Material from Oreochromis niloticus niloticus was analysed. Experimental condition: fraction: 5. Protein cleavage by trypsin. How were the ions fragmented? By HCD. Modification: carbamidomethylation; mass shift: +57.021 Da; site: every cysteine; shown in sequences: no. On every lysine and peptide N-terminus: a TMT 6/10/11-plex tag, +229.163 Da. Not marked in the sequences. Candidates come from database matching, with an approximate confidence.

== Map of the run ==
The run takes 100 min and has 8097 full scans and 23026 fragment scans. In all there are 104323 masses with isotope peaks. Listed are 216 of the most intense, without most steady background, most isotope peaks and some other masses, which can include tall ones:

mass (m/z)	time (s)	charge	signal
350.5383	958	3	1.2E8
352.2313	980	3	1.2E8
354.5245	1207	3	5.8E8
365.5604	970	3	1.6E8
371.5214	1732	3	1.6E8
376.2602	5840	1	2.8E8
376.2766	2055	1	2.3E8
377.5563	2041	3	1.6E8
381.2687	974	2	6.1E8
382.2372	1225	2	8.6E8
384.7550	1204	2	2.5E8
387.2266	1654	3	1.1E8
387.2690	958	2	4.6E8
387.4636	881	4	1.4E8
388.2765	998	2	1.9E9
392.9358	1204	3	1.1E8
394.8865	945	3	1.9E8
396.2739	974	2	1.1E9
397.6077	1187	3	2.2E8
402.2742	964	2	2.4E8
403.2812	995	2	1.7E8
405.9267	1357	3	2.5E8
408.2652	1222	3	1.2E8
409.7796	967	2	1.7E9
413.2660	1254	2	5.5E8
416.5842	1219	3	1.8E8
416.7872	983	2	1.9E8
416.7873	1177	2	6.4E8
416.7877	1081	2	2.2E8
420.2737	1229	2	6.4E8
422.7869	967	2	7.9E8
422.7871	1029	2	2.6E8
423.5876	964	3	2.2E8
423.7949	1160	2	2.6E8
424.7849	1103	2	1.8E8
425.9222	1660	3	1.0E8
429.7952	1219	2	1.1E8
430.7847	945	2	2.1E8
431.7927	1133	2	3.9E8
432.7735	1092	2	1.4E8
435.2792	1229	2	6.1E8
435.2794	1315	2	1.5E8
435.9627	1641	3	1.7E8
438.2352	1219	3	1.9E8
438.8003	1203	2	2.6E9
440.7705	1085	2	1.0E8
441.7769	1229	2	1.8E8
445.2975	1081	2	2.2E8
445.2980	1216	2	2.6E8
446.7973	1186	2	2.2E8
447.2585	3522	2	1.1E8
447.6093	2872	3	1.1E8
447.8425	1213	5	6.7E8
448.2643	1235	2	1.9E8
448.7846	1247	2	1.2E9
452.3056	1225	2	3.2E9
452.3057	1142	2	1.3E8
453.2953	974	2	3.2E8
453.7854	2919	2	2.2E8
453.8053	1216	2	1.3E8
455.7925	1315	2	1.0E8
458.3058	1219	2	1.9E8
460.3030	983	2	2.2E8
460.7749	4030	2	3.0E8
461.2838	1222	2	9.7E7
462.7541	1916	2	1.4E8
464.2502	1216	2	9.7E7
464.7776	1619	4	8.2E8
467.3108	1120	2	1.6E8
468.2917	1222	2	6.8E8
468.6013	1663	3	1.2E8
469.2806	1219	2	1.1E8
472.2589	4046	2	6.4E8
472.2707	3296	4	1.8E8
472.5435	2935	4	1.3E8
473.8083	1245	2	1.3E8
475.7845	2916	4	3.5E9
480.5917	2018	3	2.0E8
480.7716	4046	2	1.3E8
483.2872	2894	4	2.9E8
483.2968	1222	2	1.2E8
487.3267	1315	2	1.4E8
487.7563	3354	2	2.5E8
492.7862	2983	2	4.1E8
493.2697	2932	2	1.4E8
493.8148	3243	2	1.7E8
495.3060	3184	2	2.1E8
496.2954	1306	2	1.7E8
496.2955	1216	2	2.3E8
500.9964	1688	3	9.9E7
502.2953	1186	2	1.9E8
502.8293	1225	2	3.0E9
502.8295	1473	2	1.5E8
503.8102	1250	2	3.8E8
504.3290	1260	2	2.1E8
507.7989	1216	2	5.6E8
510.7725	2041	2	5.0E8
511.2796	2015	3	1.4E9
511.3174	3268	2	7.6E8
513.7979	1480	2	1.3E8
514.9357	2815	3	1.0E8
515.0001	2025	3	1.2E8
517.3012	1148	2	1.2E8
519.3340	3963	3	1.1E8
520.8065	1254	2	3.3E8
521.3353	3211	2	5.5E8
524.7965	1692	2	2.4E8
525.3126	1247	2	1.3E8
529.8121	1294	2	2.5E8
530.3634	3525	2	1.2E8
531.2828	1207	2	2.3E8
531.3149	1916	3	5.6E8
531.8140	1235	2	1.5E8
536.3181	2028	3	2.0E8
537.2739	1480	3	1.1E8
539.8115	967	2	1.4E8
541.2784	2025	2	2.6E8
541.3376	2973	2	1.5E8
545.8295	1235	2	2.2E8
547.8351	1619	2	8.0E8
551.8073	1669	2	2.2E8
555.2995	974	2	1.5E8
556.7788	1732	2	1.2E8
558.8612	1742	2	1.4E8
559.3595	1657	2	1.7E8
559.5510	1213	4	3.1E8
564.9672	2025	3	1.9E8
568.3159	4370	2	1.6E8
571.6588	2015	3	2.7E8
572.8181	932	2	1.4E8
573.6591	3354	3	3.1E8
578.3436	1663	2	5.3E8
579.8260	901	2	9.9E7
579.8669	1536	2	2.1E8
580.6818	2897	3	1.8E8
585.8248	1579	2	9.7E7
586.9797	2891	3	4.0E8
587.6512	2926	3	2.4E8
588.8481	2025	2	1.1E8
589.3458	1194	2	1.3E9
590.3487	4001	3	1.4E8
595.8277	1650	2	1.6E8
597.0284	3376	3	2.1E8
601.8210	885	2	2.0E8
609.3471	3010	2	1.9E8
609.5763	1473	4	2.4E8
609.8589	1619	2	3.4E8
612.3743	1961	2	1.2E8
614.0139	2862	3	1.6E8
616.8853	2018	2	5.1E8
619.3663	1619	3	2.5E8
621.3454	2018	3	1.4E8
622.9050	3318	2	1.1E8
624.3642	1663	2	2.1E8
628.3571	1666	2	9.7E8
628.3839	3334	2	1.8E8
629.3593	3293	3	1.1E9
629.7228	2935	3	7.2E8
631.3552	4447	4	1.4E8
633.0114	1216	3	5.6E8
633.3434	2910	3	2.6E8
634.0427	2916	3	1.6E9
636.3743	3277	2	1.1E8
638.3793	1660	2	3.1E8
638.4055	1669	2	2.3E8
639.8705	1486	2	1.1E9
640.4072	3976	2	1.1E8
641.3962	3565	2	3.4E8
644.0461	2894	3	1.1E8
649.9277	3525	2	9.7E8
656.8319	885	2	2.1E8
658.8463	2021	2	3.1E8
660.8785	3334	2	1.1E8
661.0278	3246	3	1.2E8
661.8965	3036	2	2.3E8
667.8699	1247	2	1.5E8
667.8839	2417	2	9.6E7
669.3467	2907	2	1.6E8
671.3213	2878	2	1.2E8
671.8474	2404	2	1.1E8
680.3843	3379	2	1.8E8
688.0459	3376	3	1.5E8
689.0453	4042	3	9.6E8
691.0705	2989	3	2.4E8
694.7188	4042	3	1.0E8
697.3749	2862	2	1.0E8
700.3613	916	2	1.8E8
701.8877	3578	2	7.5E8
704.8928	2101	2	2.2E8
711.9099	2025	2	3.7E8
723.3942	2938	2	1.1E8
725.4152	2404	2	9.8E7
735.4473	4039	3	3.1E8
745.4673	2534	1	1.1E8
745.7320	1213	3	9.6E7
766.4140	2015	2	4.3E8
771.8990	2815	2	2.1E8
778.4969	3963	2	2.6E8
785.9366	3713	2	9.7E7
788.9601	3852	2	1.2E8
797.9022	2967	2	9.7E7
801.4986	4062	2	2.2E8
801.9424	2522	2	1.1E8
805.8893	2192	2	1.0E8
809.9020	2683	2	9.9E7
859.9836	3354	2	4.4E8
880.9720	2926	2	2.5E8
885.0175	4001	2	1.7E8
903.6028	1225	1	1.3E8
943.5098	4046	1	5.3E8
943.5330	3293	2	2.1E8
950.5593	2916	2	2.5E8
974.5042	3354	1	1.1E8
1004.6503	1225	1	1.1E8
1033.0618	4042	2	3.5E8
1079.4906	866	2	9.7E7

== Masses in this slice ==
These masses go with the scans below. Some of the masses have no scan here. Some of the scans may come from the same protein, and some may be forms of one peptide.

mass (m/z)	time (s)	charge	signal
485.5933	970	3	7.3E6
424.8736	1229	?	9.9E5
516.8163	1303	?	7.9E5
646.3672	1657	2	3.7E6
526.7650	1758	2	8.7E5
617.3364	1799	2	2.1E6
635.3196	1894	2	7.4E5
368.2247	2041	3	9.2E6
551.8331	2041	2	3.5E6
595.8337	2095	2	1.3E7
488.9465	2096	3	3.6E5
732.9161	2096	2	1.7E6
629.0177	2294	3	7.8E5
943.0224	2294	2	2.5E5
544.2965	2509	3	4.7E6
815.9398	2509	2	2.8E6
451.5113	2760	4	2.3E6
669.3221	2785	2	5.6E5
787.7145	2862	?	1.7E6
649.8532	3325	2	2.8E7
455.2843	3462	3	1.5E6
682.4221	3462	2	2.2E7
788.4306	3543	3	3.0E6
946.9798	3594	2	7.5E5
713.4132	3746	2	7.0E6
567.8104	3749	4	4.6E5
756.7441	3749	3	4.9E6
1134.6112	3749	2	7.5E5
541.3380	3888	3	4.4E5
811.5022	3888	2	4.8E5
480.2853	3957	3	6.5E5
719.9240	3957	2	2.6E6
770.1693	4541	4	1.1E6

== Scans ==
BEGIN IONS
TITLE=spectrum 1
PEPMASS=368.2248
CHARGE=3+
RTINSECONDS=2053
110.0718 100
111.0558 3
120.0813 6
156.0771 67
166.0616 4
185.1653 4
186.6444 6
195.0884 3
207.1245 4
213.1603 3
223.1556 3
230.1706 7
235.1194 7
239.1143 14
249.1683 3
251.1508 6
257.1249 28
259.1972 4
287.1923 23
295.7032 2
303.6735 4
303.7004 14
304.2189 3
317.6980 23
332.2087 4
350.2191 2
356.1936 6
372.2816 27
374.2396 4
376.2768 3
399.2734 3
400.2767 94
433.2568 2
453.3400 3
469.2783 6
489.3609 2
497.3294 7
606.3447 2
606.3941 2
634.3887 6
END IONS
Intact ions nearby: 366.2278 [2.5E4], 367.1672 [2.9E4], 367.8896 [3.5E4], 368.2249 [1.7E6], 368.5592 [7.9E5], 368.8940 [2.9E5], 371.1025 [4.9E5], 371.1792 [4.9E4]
Sequences that fit:
1) GIPHLVTH (prob. 99%)
Matched peaks: y1 +H 156.0771 | y2 +T 257.1249 | y3 +V 356.1936 | y4 +L 469.2783 | y5++ +H 303.6735 | b1 +G 287.1923 | b2 +I 400.2767 | b3 +P 497.3294 | b4 +H 634.3887 | b4++ 317.6980 | b5++ +L 374.2396 | y2-H2O 239.1143 | a1 259.1972 | a2 372.2816 | a4 606.3941 | internal LV-CO 185.1653 | internal PH-CO 207.1245 | internal LV 213.1603 | internal HL-CO 223.1556 | internal PH 235.1194 | internal HL 251.1508 | internal HLV 350.2191 | immonium H 110.0718 | tag ion 230.1706

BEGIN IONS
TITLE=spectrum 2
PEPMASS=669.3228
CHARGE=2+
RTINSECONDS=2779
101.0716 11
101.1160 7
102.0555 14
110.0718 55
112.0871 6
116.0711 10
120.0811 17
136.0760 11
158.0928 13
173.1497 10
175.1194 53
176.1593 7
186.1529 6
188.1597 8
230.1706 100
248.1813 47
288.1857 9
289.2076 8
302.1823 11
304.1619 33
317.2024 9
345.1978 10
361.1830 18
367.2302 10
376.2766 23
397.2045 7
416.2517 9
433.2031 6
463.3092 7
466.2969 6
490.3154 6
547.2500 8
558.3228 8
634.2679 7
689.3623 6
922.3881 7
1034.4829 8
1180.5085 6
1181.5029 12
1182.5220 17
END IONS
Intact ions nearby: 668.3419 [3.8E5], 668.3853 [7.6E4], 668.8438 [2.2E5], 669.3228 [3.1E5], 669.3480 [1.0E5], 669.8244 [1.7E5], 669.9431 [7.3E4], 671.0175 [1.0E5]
Sequences that fit:
1) WAAMSEEER (prob. 99%)
Matched peaks: y1 +R 175.1194 | y2 +E 304.1619 | y3 +E 433.2031 | y8 922.3881 | b1 +W 416.2517 | b3 +AA 558.3228 | b4 +M 689.3623 | b7 +SEE 1034.4829 | y1-NH3 158.0928 | immonium E 102.0555 | immonium R-NH3 112.0871 | tag ion 230.1706

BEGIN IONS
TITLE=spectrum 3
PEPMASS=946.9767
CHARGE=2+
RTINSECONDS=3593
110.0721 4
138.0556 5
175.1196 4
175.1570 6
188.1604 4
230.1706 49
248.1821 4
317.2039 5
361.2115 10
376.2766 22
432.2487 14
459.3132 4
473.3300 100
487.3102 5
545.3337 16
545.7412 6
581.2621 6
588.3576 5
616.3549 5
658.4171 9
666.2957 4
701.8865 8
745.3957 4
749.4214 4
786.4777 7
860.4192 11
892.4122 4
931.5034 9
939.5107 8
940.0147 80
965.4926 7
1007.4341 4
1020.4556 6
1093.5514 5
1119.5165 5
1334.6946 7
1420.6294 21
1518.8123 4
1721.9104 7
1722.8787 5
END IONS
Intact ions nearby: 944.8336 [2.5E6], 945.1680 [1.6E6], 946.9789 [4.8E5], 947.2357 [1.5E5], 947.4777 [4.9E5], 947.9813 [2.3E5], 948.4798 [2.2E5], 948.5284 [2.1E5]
Sequences that fit:
1) SGLEEDCVWDPK (prob. 99%)
Matched peaks: y1 +K 376.2766 | y2 +P 473.3300 | y3 +D 588.3576 | b1 +S 317.2039 | b3 +GL 487.3102 | b4 +E 616.3549 | b5 +E 745.3957 | b6 +D 860.4192 | b7 +C 1020.4556 | b8 +V 1119.5165 | b10 +WD 1420.6294 | a3 459.3132 | tag ion 230.1706

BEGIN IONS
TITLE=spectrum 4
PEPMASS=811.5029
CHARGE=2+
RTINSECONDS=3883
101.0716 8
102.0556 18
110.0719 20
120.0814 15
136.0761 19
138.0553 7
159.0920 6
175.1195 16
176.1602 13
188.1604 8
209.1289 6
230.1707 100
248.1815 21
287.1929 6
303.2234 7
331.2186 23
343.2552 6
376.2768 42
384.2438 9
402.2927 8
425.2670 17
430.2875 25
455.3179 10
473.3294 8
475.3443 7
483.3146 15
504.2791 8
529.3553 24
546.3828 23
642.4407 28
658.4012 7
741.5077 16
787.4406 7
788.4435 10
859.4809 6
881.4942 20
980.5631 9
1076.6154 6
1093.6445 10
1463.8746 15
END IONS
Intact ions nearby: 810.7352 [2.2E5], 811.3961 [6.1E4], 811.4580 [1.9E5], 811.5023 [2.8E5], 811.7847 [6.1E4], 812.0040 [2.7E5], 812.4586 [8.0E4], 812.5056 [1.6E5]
Sequences that fit:
1) TVVLVGYDAVK (prob. 99%)
Matched peaks: y1 +K 376.2768 | y2 +V 475.3443 | y3 +A 546.3828 | y6 +GYD 881.4942 | y7 +V 980.5631 | y8 +L 1093.6445 | b1 +T 331.2186 | b2 +V 430.2875 | b3 +V 529.3553 | b4 +L 642.4407 | b5 +V 741.5077 | b8 +GYD 1076.6154 | a1 303.2234 | a2 402.2927 | immonium Y 136.0761 | tag ion 230.1707

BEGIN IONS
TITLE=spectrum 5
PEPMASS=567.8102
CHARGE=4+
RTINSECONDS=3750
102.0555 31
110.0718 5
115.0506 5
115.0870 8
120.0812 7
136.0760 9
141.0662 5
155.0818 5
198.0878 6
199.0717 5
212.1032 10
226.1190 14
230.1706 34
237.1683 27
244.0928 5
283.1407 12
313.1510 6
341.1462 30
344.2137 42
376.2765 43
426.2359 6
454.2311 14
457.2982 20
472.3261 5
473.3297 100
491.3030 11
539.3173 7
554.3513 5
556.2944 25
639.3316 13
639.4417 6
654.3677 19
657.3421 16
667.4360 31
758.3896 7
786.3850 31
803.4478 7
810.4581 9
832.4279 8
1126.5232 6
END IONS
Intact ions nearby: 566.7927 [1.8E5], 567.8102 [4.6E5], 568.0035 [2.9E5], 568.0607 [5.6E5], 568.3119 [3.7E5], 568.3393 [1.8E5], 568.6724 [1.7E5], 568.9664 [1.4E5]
Sequences that fit:
1) NPDTEPGGELLLGGTDPK (prob. 90%)
Matched peaks: y1 +K 376.2765 | y2 +P 473.3297 | y2++ 237.1683 | y6 803.4478 | b1 +N 344.2137 | b3 +PD 556.2944 | b4 +T 657.3421 | b5 +E 786.3850 | b9 1126.5232 | b4-H2O 639.3316 | a5 758.3896 | internal GG 115.0506 | internal PG 155.0818 | internal PGG 212.1032 | internal GGE 244.0928 | internal EPGG 341.1462 | internal PGGEL 454.2311 | immonium E 102.0555 | tag ion 230.1706

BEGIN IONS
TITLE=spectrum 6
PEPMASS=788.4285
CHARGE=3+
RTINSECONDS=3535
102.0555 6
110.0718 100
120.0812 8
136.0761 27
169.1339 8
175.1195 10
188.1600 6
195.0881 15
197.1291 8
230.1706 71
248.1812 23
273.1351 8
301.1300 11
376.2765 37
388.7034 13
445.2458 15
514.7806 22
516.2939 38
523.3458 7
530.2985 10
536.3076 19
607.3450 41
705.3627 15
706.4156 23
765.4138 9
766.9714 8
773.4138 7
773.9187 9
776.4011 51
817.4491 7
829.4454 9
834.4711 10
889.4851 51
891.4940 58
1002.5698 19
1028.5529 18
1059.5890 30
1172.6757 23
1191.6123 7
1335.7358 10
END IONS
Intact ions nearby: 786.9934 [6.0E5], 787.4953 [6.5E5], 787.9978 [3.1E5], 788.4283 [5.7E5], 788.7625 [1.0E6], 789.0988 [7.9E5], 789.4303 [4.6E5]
Sequences that fit:
1) TSESAALIGLYHGQVACK (prob. 90%)
Matched peaks: y1 +K 376.2765 | y2 +C 536.3076 | y3 +A 607.3450 | y4 +V 706.4156 | y5 +Q 834.4711 | y6 +G 891.4940 | y7 +H 1028.5529 | y7++ 514.7806 | y8 +Y 1191.6123 | b5 705.3627 | b6 +A 776.4011 | b7 +L 889.4851 | b8 +I 1002.5698 | b9 +G 1059.5890 | b10 +L 1172.6757 | b11 +Y 1335.7358 | b13++ +HG 765.4138 | b14++ +Q 829.4454 | y5-NH3 817.4491 | internal HG 195.0881 | internal YH-CO 273.1351 | internal YH 301.1300 | immonium E 102.0555 | immonium H 110.0718 | immonium Y 136.0761 | tag ion 230.1706

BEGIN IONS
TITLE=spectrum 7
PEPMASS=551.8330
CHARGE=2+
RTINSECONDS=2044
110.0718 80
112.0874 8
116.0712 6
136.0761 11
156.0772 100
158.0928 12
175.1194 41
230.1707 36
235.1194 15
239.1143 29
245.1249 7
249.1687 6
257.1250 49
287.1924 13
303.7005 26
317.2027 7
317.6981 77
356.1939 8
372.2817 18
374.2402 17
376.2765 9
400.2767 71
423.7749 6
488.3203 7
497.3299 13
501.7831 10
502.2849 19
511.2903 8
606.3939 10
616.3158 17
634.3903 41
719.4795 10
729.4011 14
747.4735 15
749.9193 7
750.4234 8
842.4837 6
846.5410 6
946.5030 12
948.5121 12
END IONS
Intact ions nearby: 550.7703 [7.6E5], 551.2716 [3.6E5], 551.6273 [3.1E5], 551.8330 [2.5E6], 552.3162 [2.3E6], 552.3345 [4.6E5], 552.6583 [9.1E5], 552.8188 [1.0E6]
Same neutral mass as scan 1, at another charge and at about the same time. Shared peaks include scan 1's b2, b3, b4, b4++, b5++, y1, y2 and y3.
Sequences that fit:
1) GIPHLVTH (prob. 99%)
Matched peaks: y1 +H 156.0772 | y2 +T 257.1250 | y3 +V 356.1939 | b1 +G 287.1924 | b2 +I 400.2767 | b3 +P 497.3299 | b4 +H 634.3903 | b4++ 317.6981 | b5 +L 747.4735 | b5++ 374.2402 | b6 +V 846.5410 | b6++ 423.7749 | y2-H2O 239.1143 | a2 372.2817 | a4 606.3939 | a5 719.4795 | internal PH 235.1194 | immonium H 110.0718 | tag ion 230.1707

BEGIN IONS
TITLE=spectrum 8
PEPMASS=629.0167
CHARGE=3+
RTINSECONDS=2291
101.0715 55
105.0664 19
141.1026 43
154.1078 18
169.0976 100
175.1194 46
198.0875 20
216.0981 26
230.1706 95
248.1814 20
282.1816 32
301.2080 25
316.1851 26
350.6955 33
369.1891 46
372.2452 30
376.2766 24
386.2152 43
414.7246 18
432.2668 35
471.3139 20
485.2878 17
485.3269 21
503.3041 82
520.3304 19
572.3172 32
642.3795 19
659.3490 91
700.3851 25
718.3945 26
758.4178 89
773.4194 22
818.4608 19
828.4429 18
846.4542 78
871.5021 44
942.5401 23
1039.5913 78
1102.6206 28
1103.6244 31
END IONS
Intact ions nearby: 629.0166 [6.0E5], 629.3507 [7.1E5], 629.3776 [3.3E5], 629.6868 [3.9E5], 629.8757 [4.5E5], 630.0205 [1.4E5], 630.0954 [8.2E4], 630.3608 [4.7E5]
Sequences that fit:
1) TTAQSQPAIVSSVPNR (prob. 99%)
Matched peaks: y1 +R 175.1194 | y3 +PN 386.2152 | y4 +V 485.2878 | y5 +S 572.3172 | y6 +S 659.3490 | y7 +V 758.4178 | y8 +I 871.5021 | y9 +A 942.5401 | y10 +P 1039.5913 | b2 +TT 432.2668 | b3 +A 503.3041 | b5 +QS 718.3945 | b6 +Q 846.4542 | y3-NH3 369.1891 | b5-H2O 700.3851 | b6-H2O 828.4429 | a6 818.4608 | internal PA-CO 141.1026 | internal PA 169.0976 | internal QS-H2O 198.0875 | internal QS 216.0981 | internal PAI 282.1816 | immonium Q 101.0715 | tag ion 230.1706

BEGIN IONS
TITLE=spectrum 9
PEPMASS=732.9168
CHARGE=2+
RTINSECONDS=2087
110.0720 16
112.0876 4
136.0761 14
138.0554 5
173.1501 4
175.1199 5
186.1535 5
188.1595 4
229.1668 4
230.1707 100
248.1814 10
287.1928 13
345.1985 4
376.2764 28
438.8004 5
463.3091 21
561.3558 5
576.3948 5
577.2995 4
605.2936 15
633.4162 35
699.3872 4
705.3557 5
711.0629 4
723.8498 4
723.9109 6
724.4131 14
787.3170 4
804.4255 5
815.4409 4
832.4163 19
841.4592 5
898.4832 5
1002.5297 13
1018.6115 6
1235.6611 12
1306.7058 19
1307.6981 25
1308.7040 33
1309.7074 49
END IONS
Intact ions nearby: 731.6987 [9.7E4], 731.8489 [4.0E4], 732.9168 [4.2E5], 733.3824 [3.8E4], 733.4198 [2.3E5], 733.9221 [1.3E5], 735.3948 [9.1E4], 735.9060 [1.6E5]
Sequences that fit:
1) GCGTQVGLSK (prob. 99%)
Matched peaks: y1 +K 376.2764 | y2 +S 463.3091 | y3 +L 576.3948 | y4 +G 633.4162 | y8 1018.6115 | b1 +G 287.1928 | b4 +CGT 605.2936 | b6 +QV 832.4163 | b8 +GL 1002.5297 | a4 577.2995 | a6 804.4255 | p-H2O++ 723.9109 | p-NH3++ 724.4131 | tag ion 230.1707

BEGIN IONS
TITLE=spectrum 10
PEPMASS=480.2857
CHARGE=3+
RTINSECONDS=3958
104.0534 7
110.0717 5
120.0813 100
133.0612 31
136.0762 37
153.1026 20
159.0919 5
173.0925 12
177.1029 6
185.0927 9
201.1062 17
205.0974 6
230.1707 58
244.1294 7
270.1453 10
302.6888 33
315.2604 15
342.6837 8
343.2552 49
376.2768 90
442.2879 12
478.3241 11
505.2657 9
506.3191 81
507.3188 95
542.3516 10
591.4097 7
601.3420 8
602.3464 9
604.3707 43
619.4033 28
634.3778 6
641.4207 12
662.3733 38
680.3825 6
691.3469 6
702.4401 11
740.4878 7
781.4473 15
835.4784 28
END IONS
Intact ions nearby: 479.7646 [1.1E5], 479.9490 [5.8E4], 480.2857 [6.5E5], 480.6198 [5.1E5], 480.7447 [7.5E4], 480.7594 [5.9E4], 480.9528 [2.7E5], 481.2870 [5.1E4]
Sequences that fit:
1) LYLTDPMK (prob. 90%)
Matched peaks: y1 +K 376.2768 | y2 +M 507.3188 | y3 +P 604.3707 | y3++ 302.6888 | b1 +L 343.2552 | b2 +Y 506.3191 | b3 +L 619.4033 | b5 +TD 835.4784 | b4-H2O 702.4401 | a1 315.2604 | a2 478.3241 | a3 591.4097 | immonium M 104.0534 | immonium Y 136.0762 | tag ion 230.1707

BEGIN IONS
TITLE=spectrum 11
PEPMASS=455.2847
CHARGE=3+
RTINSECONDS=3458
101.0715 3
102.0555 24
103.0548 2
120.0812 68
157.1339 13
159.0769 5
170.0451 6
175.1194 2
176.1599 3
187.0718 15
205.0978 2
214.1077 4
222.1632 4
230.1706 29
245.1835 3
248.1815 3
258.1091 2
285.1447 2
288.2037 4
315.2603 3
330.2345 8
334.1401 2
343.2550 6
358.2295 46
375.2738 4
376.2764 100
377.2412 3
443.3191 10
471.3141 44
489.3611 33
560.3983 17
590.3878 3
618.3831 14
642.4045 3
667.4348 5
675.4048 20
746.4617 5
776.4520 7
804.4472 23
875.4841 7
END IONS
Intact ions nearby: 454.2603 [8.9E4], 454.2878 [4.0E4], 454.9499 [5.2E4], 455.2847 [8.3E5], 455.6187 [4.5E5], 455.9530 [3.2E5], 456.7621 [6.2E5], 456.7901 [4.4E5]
Sequences that fit:
1) QIFGEAIK (prob. 99%)
Matched peaks: y1 +K 376.2764 | y2 +I 489.3611 | y2++ 245.1835 | y3 +A 560.3983 | y5 +GE 746.4617 | b1 +Q 358.2295 | b2 +I 471.3141 | b3 +F 618.3831 | b4 +G 675.4048 | b5 +E 804.4472 | b6 +A 875.4841 | a1 330.2345 | a2 443.3191 | a3 590.3878 | a5 776.4520 | internal GE-CO 159.0769 | internal GE 187.0718 | internal FG 205.0978 | internal GEA 258.1091 | internal FGE 334.1401 | immonium Q 101.0715 | immonium E 102.0555 | immonium F 120.0812 | tag ion 230.1706

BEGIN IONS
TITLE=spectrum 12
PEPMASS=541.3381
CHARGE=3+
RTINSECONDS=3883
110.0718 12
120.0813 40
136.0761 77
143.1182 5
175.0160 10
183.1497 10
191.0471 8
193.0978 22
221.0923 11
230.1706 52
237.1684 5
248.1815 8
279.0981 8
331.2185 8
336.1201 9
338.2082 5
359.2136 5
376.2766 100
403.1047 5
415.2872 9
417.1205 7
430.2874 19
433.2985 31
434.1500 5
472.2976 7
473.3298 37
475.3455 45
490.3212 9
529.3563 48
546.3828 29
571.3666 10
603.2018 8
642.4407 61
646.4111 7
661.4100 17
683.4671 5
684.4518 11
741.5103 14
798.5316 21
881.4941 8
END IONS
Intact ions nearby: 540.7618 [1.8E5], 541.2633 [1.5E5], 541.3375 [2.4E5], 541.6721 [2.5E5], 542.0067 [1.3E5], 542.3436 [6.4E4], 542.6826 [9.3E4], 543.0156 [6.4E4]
The same neutral mass as scan 4, in a different charge state and at about the same time. The peaks in common include that scan's b2, b3, b4, b5, y1, y2, y3 and y6.
Sequences that fit:
1) TVVLVGYDAVK (prob. 99%)
Matched peaks: y1 +K 376.2766 | y2 +V 475.3455 | y3 +A 546.3828 | y4 +D 661.4100 | y6 +GY 881.4941 | b1 +T 331.2185 | b2 +V 430.2874 | b3 +V 529.3563 | b4 +L 642.4407 | b5 +V 741.5103 | b6 +G 798.5316 | internal GY-CO 193.0978 | internal GY 221.0923 | internal YD 279.0981 | internal GYD 336.1201 | immonium Y 136.0761 | tag ion 230.1706

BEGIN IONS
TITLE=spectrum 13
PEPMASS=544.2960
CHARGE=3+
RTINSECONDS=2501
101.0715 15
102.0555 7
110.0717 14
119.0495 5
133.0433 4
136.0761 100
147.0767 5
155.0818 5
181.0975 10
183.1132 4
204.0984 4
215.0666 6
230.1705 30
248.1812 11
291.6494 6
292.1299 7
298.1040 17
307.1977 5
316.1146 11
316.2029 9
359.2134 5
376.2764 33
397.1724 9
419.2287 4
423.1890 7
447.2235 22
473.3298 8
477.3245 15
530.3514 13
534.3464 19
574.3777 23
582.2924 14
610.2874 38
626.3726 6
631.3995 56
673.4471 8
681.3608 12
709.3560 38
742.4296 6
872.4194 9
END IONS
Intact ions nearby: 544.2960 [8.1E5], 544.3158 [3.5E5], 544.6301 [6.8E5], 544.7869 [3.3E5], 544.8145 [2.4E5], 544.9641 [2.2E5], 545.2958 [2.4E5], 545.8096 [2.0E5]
Sequences that fit:
1) GCYVYQPGTK (prob. 99%)
Matched peaks: y1 +K 376.2764 | y2 +T 477.3245 | y3 +G 534.3464 | y4 +P 631.3995 | y4++ 316.2029 | b2 +GC 447.2235 | b3 +Y 610.2874 | b4 +V 709.3560 | b5 +Y 872.4194 | y4-H2O++ 307.1977 | y5-NH3 742.4296 | a2 419.2287 | a3 582.2924 | a4 681.3608 | internal PG 155.0818 | internal YQ 292.1299 | immonium Q 101.0715 | immonium C(cam) 133.0433 | immonium Y 136.0761 | tag ion 230.1705

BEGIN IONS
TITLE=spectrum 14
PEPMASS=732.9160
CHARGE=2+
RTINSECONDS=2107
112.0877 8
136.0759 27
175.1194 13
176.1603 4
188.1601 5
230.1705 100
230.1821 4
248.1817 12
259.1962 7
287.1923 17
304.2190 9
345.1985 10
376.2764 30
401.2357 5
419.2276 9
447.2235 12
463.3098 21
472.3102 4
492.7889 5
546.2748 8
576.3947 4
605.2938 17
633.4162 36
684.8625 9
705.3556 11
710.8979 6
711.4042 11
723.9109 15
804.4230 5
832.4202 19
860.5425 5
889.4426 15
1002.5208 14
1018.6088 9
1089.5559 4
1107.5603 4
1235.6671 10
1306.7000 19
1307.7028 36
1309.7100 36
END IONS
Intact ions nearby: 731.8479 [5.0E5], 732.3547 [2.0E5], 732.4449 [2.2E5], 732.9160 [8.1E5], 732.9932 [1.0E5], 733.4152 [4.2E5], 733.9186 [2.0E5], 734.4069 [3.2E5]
The same precursor as scan 9 and at about the same time. Shared peaks include scan 9's b4, b6, b8, y1, y2, y3, y4 and y8.
Sequences that fit:
1) GCGTQVGLSK (prob. 99%)
Matched peaks: y1 +K 376.2764 | y2 +S 463.3098 | y3 +L 576.3947 | y4 +G 633.4162 | y6 +QV 860.5425 | y8 +GT 1018.6088 | b1 +G 287.1923 | b2 +C 447.2235 | b4 +GT 605.2938 | b6 +QV 832.4202 | b7 +G 889.4426 | b8 +L 1002.5208 | b9 +S 1089.5559 | a1 259.1962 | a2 419.2276 | a6 804.4230 | p-H2O++ 723.9109 | tag ion 230.1705

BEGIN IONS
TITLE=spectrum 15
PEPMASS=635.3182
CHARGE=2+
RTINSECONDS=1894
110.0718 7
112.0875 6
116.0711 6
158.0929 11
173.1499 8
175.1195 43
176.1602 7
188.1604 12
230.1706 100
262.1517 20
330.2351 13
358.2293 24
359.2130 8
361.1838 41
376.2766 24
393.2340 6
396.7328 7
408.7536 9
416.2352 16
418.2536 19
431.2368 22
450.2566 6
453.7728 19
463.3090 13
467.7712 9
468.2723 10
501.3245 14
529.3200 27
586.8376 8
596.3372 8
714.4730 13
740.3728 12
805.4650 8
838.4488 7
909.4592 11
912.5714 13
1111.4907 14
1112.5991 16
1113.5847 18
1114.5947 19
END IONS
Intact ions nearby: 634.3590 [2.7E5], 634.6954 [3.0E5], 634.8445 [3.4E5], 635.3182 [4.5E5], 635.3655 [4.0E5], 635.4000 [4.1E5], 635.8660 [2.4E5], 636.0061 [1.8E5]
Sequences that fit:
1) YGIGSSN[Deamidated]GER (prob. 60%)
Matched peaks: y1 +R 175.1195 | y3 +GE 361.1838 | b1 +Y 393.2340 | b2 +G 450.2566 | b7 909.4592 | y1-NH3 158.0929 | immonium R-NH3 112.0875 | tag ion 230.1706

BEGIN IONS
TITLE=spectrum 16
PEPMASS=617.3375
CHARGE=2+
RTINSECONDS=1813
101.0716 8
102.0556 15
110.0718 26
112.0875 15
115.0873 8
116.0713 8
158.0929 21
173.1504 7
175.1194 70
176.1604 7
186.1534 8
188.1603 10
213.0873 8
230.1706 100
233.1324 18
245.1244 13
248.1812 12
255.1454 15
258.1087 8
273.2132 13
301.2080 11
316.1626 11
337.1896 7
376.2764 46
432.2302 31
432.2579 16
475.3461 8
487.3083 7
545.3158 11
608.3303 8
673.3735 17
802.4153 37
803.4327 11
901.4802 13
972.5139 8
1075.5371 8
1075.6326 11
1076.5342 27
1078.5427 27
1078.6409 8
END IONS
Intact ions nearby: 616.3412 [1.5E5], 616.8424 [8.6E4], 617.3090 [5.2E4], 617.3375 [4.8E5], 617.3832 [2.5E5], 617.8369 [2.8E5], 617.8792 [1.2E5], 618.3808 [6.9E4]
Sequences that fit:
1) SDIQEVASR (prob. 99%)
Matched peaks: y1 +R 175.1194 | y4 +VAS 432.2579 | b2 +SD 432.2302 | b3 +I 545.3158 | b4 +Q 673.3735 | b5 +E 802.4153 | b6 +V 901.4802 | b7 +A 972.5139 | y1-NH3 158.0929 | y2-NH3 245.1244 | y3-NH3 316.1626 | p-H2O++ 608.3303 | immonium Q 101.0716 | immonium E 102.0556 | immonium R-NH3 112.0875 | tag ion 230.1706

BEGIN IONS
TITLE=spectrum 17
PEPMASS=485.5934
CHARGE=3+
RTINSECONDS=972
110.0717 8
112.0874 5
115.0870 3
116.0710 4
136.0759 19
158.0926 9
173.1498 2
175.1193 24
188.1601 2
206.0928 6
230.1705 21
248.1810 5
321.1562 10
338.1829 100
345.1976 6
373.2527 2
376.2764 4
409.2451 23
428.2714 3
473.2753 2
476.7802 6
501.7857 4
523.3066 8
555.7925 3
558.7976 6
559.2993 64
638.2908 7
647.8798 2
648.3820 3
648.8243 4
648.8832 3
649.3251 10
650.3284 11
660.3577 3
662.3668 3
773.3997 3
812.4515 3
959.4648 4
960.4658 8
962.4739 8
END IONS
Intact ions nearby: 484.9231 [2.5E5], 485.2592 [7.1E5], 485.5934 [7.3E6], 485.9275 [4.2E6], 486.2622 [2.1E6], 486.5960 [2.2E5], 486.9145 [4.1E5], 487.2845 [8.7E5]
Sequences that fit:
1) DKDQGDYR (prob. 99%)
Matched peaks: y1 +R 175.1193 | y2 +Y 338.1829 | y5 +QGD 638.2908 | y7++ +KD 555.7925 | b1 +D 345.1976 | b3++ +KD 409.2451 | b4++ +Q 473.2753 | b5++ +G 501.7857 | b6++ +D 559.2993 | y1-NH3 158.0926 | y2-NH3 321.1562 | immonium R-NH3 112.0874 | immonium Y 136.0759 | tag ion 230.1705

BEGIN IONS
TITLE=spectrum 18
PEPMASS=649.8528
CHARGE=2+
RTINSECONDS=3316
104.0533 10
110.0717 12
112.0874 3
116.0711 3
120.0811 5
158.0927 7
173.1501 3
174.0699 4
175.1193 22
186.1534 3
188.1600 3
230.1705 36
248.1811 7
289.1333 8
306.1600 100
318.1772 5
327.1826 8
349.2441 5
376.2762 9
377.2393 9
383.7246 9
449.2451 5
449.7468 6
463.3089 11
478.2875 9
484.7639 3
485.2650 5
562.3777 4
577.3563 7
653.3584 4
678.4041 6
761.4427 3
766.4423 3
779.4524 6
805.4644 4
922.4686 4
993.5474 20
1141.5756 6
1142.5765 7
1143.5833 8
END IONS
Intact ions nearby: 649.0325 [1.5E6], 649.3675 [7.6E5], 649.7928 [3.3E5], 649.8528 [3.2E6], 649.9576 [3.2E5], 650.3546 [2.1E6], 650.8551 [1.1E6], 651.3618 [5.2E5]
Sequences that fit:
1) FTVTTVDMR (prob. 99%)
Matched peaks: y1 +R 175.1193 | y2 +M 306.1600 | y8 922.4686 | b1 +F 377.2393 | b2 +T 478.2875 | b3 +V 577.3563 | b4 +T 678.4041 | b5 +T 779.4524 | b7 +VD 993.5474 | y1-NH3 158.0927 | y2-NH3 289.1333 | b5-H2O 761.4427 | a1 349.2441 | immonium M 104.0533 | immonium R-NH3 112.0874 | immonium F 120.0811 | tag ion 230.1705

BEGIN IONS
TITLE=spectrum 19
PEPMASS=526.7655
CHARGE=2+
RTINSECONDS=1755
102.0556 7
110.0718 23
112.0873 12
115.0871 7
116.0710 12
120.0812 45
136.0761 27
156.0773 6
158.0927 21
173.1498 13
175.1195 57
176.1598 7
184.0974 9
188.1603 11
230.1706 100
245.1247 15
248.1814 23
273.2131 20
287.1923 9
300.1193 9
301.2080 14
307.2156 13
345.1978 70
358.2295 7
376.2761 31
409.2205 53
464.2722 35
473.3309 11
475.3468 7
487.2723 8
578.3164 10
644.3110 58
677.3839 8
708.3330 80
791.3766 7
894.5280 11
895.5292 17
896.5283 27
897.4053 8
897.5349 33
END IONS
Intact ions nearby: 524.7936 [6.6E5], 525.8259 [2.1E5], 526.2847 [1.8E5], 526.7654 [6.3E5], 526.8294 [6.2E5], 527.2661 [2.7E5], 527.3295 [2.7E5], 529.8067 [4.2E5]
Sequences that fit:
1) DPSDFSR (prob. 95%)
Matched peaks: y1 +R 175.1195 | y3 +FS 409.2205 | y6 +PSD 708.3330 | b1 +D 345.1978 | b4 +PSD 644.3110 | b5 +F 791.3766 | y1-NH3 158.0927 | y2-NH3 245.1247 | internal PSD 300.1193 | immonium R-NH3 112.0873 | immonium F 120.0812 | tag ion 230.1706

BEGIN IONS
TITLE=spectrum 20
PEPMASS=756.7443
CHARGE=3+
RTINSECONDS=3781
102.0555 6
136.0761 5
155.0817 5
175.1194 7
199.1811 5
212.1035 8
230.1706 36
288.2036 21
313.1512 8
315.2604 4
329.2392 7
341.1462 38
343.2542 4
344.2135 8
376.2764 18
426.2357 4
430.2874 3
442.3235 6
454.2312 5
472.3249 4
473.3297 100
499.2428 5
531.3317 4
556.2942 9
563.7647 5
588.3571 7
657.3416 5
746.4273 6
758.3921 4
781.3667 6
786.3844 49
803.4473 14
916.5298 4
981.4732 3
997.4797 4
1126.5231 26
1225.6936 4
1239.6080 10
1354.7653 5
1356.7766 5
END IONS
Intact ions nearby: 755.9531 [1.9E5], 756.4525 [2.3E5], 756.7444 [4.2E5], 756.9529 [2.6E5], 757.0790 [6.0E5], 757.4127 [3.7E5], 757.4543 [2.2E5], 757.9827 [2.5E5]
The same neutral mass as scan 5, at another charge. The peaks in common include that scan's b1, b3, b4, b5, b9, y1, y2 and y6.
Sequences that fit:
1) NPDTEPGGELLLGGTDPK (prob. 99%)
Matched peaks: y1 +K 376.2764 | y2 +P 473.3297 | y3 +D 588.3571 | y5 +GT 746.4273 | y6 +G 803.4473 | y7 +L 916.5298 | b1 +N 344.2135 | b3 +PD 556.2942 | b4 +T 657.3416 | b5 +E 786.3844 | b8 +PGG 997.4797 | b9 +E 1126.5231 | b10 +L 1239.6080 | a5 758.3921 | internal PG 155.0817 | internal PGG 212.1035 | internal EPGG 341.1462 | internal PGGEL 454.2312 | immonium E 102.0555 | tag ion 230.1706

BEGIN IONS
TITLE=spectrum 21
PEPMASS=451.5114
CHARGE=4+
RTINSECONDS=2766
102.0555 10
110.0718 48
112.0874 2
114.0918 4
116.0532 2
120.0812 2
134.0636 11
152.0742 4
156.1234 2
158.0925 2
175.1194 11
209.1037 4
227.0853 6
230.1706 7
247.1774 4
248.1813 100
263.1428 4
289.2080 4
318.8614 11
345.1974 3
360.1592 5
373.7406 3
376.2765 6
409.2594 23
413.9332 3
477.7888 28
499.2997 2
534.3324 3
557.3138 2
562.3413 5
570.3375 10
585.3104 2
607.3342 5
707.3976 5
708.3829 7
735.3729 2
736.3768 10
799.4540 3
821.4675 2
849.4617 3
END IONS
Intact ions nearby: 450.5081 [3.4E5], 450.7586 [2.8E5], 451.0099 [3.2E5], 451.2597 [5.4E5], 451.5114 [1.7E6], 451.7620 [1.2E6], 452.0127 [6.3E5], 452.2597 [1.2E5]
Sequences that fit:
1) MFDLHLAAELGK (prob. 15%)
2) PTVWQLISSSGSRR (prob. 10%)
The evidence is split between these peptides.
Matched peaks for the first candidate: y1 +K 376.2765 | y5++ 373.7406 | y6++ +A 409.2594 | y8++ +HL 534.3324 | immonium E 102.0555 | immonium H 110.0718 | immonium F 120.0812

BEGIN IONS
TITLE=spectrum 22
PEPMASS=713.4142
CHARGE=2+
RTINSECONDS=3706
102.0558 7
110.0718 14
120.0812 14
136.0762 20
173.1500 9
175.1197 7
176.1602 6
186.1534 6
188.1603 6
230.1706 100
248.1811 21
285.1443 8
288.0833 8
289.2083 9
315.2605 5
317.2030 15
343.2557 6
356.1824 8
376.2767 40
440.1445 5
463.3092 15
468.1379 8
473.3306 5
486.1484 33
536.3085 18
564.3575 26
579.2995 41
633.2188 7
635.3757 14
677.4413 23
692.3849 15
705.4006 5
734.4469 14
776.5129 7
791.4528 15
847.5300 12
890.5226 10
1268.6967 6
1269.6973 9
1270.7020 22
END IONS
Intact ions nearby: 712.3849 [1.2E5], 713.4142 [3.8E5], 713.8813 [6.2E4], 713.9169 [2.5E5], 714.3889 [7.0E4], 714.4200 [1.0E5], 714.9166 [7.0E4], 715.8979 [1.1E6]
Sequences that fit:
1) FSDLMNLK (prob. 45%)
Matched peaks: y1 +K 376.2767 | y4 +MNL 734.4469 | y5 +L 847.5300 | b3 +FSD 579.2995 | b4 +L 692.3849 | immonium F 120.0812 | tag ion 230.1706

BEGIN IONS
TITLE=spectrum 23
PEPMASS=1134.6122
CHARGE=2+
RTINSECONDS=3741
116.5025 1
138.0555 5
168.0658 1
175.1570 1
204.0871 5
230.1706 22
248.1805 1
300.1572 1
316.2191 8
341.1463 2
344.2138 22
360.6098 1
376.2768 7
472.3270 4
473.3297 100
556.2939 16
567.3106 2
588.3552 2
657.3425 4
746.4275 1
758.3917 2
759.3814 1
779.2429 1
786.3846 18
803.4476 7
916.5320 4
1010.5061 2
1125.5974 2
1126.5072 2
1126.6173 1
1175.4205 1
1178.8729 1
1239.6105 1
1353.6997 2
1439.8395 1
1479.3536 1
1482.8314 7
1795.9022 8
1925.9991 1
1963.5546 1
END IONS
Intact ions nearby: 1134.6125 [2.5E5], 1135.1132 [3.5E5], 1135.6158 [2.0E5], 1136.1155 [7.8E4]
The same neutral mass as scan 20, in a different charge state. Recurring here: scan 20's b5, b10, y1, y2, y3, y5, y6 and y7.
Sequences that fit:
1) NPDTEPGGELLLGGTDPK (prob. 99%)
Matched peaks: y1 +K 376.2768 | y2 +P 473.3297 | y3 +D 588.3552 | y5 +GT 746.4275 | y6 +G 803.4476 | y7 +L 916.5320 | y13 1482.8314 | b1 +N 344.2138 | b3 +PD 556.2939 | b4 +T 657.3425 | b5 +E 786.3846 | b10 1239.6105 | b16 1795.9022 | a1 316.2191 | a5 758.3917 | p-H2O++ 1125.5974 | internal GEL 300.1572 | internal EPGG 341.1463 | internal PGGELL 567.3106 | tag ion 230.1706

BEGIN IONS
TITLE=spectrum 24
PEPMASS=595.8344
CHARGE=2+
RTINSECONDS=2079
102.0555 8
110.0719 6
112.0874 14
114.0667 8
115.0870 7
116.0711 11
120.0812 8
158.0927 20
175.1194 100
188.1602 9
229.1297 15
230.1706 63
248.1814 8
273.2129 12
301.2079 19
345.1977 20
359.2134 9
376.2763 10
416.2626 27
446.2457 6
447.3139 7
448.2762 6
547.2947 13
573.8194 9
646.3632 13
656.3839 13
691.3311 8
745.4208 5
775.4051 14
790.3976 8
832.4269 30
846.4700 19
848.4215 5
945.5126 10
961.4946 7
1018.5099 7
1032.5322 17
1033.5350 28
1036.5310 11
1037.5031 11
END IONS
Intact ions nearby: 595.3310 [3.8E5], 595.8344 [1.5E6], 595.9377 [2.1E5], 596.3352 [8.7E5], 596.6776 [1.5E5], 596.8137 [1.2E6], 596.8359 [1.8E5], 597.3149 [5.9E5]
Sequences that fit:
1) DTTVEGLAR (prob. 99%)
Matched peaks: y1 +R 175.1194 | y4 +GLA 416.2626 | y7 +TVE 745.4208 | y8 +T 846.4700 | b1 +D 345.1977 | b2 +T 446.2457 | b3 +T 547.2947 | b4 +V 646.3632 | b5 +E 775.4051 | b6 +G 832.4269 | b7 +L 945.5126 | y1-NH3 158.0927 | y2-NH3 229.1297 | immonium E 102.0555 | immonium R-NH3 112.0874 | tag ion 230.1706

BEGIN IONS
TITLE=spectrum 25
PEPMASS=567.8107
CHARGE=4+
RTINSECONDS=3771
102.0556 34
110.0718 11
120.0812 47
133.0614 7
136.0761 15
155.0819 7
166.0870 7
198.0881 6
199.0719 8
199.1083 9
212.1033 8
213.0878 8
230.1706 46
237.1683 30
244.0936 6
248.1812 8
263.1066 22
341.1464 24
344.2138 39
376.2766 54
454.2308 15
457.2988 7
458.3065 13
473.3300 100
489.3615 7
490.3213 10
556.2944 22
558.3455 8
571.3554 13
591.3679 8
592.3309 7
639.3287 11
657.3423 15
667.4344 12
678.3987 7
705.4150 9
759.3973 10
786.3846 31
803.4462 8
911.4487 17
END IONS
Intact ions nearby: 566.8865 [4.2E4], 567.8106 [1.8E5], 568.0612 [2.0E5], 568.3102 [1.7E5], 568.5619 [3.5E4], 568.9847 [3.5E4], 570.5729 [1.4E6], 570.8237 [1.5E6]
The same precursor as scan 5 and at about the same time. Recurring here: that scan's b1, b3, b4, b5, y1, y2, y2++ and y6.
Sequences that fit:
1) NPDTEPGGELLLGGTDPK (prob. 90%)
Matched peaks: y1 +K 376.2766 | y2 +P 473.3300 | y2++ 237.1683 | y6 803.4462 | b1 +N 344.2138 | b3 +PD 556.2944 | b4 +T 657.3423 | b5 +E 786.3846 | b4-H2O 639.3287 | internal PG 155.0819 | internal PGG 212.1033 | internal PD 213.0878 | internal GGE 244.0936 | internal EPGG 341.1464 | internal PGGEL 454.2308 | immonium E 102.0556 | tag ion 230.1706

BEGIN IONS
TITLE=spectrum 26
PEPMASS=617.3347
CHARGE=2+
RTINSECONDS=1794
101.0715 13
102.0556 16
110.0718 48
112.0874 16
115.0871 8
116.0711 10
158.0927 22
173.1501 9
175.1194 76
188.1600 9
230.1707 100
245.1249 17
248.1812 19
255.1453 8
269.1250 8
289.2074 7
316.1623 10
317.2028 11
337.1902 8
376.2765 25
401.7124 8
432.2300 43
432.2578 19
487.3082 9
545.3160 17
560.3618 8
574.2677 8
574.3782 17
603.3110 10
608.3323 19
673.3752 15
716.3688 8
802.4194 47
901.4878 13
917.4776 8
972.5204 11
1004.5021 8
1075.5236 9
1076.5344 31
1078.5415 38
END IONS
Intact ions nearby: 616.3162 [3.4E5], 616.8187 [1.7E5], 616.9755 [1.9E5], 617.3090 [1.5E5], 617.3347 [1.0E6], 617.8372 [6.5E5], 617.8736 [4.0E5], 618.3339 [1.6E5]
The same precursor as scan 16 and at about the same time. Recurring here: that scan's b2, b3, b4, b5, b6, b7, y1 and y4.
Sequences that fit:
1) SDIQEVASR (prob. 99%)
Matched peaks: y1 +R 175.1194 | y4 +VAS 432.2578 | y8 917.4776 | b1 +S 317.2028 | b2 +D 432.2300 | b3 +I 545.3160 | b4 +Q 673.3752 | b5 +E 802.4194 | b6 +V 901.4878 | b7 +A 972.5204 | y1-NH3 158.0927 | y2-NH3 245.1249 | y3-NH3 316.1623 | a1 289.2074 | p-H2O++ 608.3323 | immonium Q 101.0715 | immonium E 102.0556 | immonium R-NH3 112.0874 | tag ion 230.1707

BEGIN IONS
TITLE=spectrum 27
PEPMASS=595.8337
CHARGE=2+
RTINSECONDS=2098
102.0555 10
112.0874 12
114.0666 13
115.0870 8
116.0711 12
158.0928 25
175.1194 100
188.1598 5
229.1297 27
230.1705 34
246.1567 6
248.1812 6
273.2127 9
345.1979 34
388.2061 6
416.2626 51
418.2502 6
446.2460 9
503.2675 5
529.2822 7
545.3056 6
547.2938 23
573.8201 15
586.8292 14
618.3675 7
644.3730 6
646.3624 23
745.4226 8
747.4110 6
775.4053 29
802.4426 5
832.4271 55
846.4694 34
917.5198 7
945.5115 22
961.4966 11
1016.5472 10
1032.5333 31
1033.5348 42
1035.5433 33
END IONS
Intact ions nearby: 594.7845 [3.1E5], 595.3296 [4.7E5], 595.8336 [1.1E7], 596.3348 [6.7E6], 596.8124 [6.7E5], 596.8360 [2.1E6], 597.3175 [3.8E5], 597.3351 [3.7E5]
The same precursor as scan 24 and at about the same time. Recurring here: scan 24's b4, b5, b6, b7, y1, y4, y7 and y8.
Sequences that fit:
1) DTTVEGLAR (prob. 99%)
Matched peaks: y1 +R 175.1194 | y2 +A 246.1567 | y4 +GL 416.2626 | y5 +E 545.3056 | y6 +V 644.3730 | y7 +T 745.4226 | y8 +T 846.4694 | b1 +D 345.1979 | b2 +T 446.2460 | b3 +T 547.2938 | b4 +V 646.3624 | b5 +E 775.4053 | b6 +G 832.4271 | b7 +L 945.5115 | b8 +A 1016.5472 | y1-NH3 158.0928 | y2-NH3 229.1297 | b3-H2O 529.2822 | a2 418.2502 | a4 618.3675 | a5 747.4110 | a7 917.5198 | p-H2O++ 586.8292 | immonium E 102.0555 | immonium R-NH3 112.0874 | tag ion 230.1705

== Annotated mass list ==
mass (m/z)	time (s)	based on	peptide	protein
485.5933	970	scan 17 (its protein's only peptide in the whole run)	DKDQGDYR	FUBP3 (rests on one peptide)
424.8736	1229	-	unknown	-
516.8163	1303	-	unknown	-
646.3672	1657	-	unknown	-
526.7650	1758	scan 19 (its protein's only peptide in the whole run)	DPSDFSR	thbd (rests on one peptide)
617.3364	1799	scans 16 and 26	SDIQEVASR	BAZ1B
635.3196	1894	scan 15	YGIGSSN[Deamidated]GER (uncertain)	a variant or close relative of Cytochrome P450, family 2, subfamily Y, polypeptide 3 (A0A669D7C8), if the peptide is right
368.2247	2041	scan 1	GIPHLVTH	RPS4X
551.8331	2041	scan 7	GIPHLVTH	RPS4X
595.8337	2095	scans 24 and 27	DTTVEGLAR	HADHA
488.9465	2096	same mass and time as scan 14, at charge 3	GCGTQVGLSK	RNF114
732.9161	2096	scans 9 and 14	GCGTQVGLSK	RNF114
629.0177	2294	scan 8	TTAQSQPAIVSSVPNR	RNF114
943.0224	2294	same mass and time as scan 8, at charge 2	TTAQSQPAIVSSVPNR	RNF114
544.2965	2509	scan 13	GCYVYQPGTK	HADHA
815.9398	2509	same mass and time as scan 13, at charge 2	GCYVYQPGTK	HADHA
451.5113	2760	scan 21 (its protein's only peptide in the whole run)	MFDLHLAAELGK (only a guess)	CDR2L, if the peptide is right (rests on one peptide)
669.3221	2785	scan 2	WAAMSEEER	BAZ1B
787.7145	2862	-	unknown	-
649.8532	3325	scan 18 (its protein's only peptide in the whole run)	FTVTTVDMR	CLIC2 (rests on one peptide)
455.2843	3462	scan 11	QIFGEAIK	CTSD
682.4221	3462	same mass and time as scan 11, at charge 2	QIFGEAIK	CTSD
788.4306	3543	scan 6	TSESAALIGLYHGQVACK	HADHA
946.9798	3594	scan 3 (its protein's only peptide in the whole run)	SGLEEDCVWDPK	PARP catalytic domain-containing protein (I3JSP2) (rests on one peptide)
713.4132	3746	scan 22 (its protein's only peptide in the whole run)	FSDLMNLK (only a guess)	C2H2-type domain-containing protein (I3IZ37), if the peptide is right (rests on one peptide)
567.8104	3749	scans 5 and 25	NPDTEPGGELLLGGTDPK	CTSD
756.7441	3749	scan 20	NPDTEPGGELLLGGTDPK	CTSD
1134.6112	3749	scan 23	NPDTEPGGELLLGGTDPK	CTSD
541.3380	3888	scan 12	TVVLVGYDAVK	Cytochrome P450, family 2, subfamily Y, polypeptide 3 (A0A669D7C8)
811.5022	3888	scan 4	TVVLVGYDAVK	Cytochrome P450, family 2, subfamily Y, polypeptide 3 (A0A669D7C8)
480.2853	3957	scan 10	LYLTDPMK	SRP9
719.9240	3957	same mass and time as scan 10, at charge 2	LYLTDPMK	SRP9
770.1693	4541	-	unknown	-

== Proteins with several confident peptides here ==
- Scans 2, 16 and 26: 2 peptides of Tyrosine-protein kinase BAZ1B (BAZ1B, A0A669B740). These scans cover residues 531-539 and 1058-1066 of its 1646 residues.
- Scans 5, 11, 20, 23 and 25: 2 peptides of Cathepsin D (CTSD, A0A669DGX3). These scans cover residues 167-174 and 226-243 of its 400 residues.
- Scans 6, 13, 24 and 27: 3 peptides of Trifunctional enzyme subunit alpha, mitochondrial (HADHA, A0A669EGE5). These scans cover residues 333-350, 391-399 and 635-644 of its 763 residues.
- Scans 8, 9 and 14: 2 peptides of E3 ubiquitin-protein ligase RNF114 (RNF114, I3KLI0). These scans cover residues 92-101 and 122-137 of its 227 residues.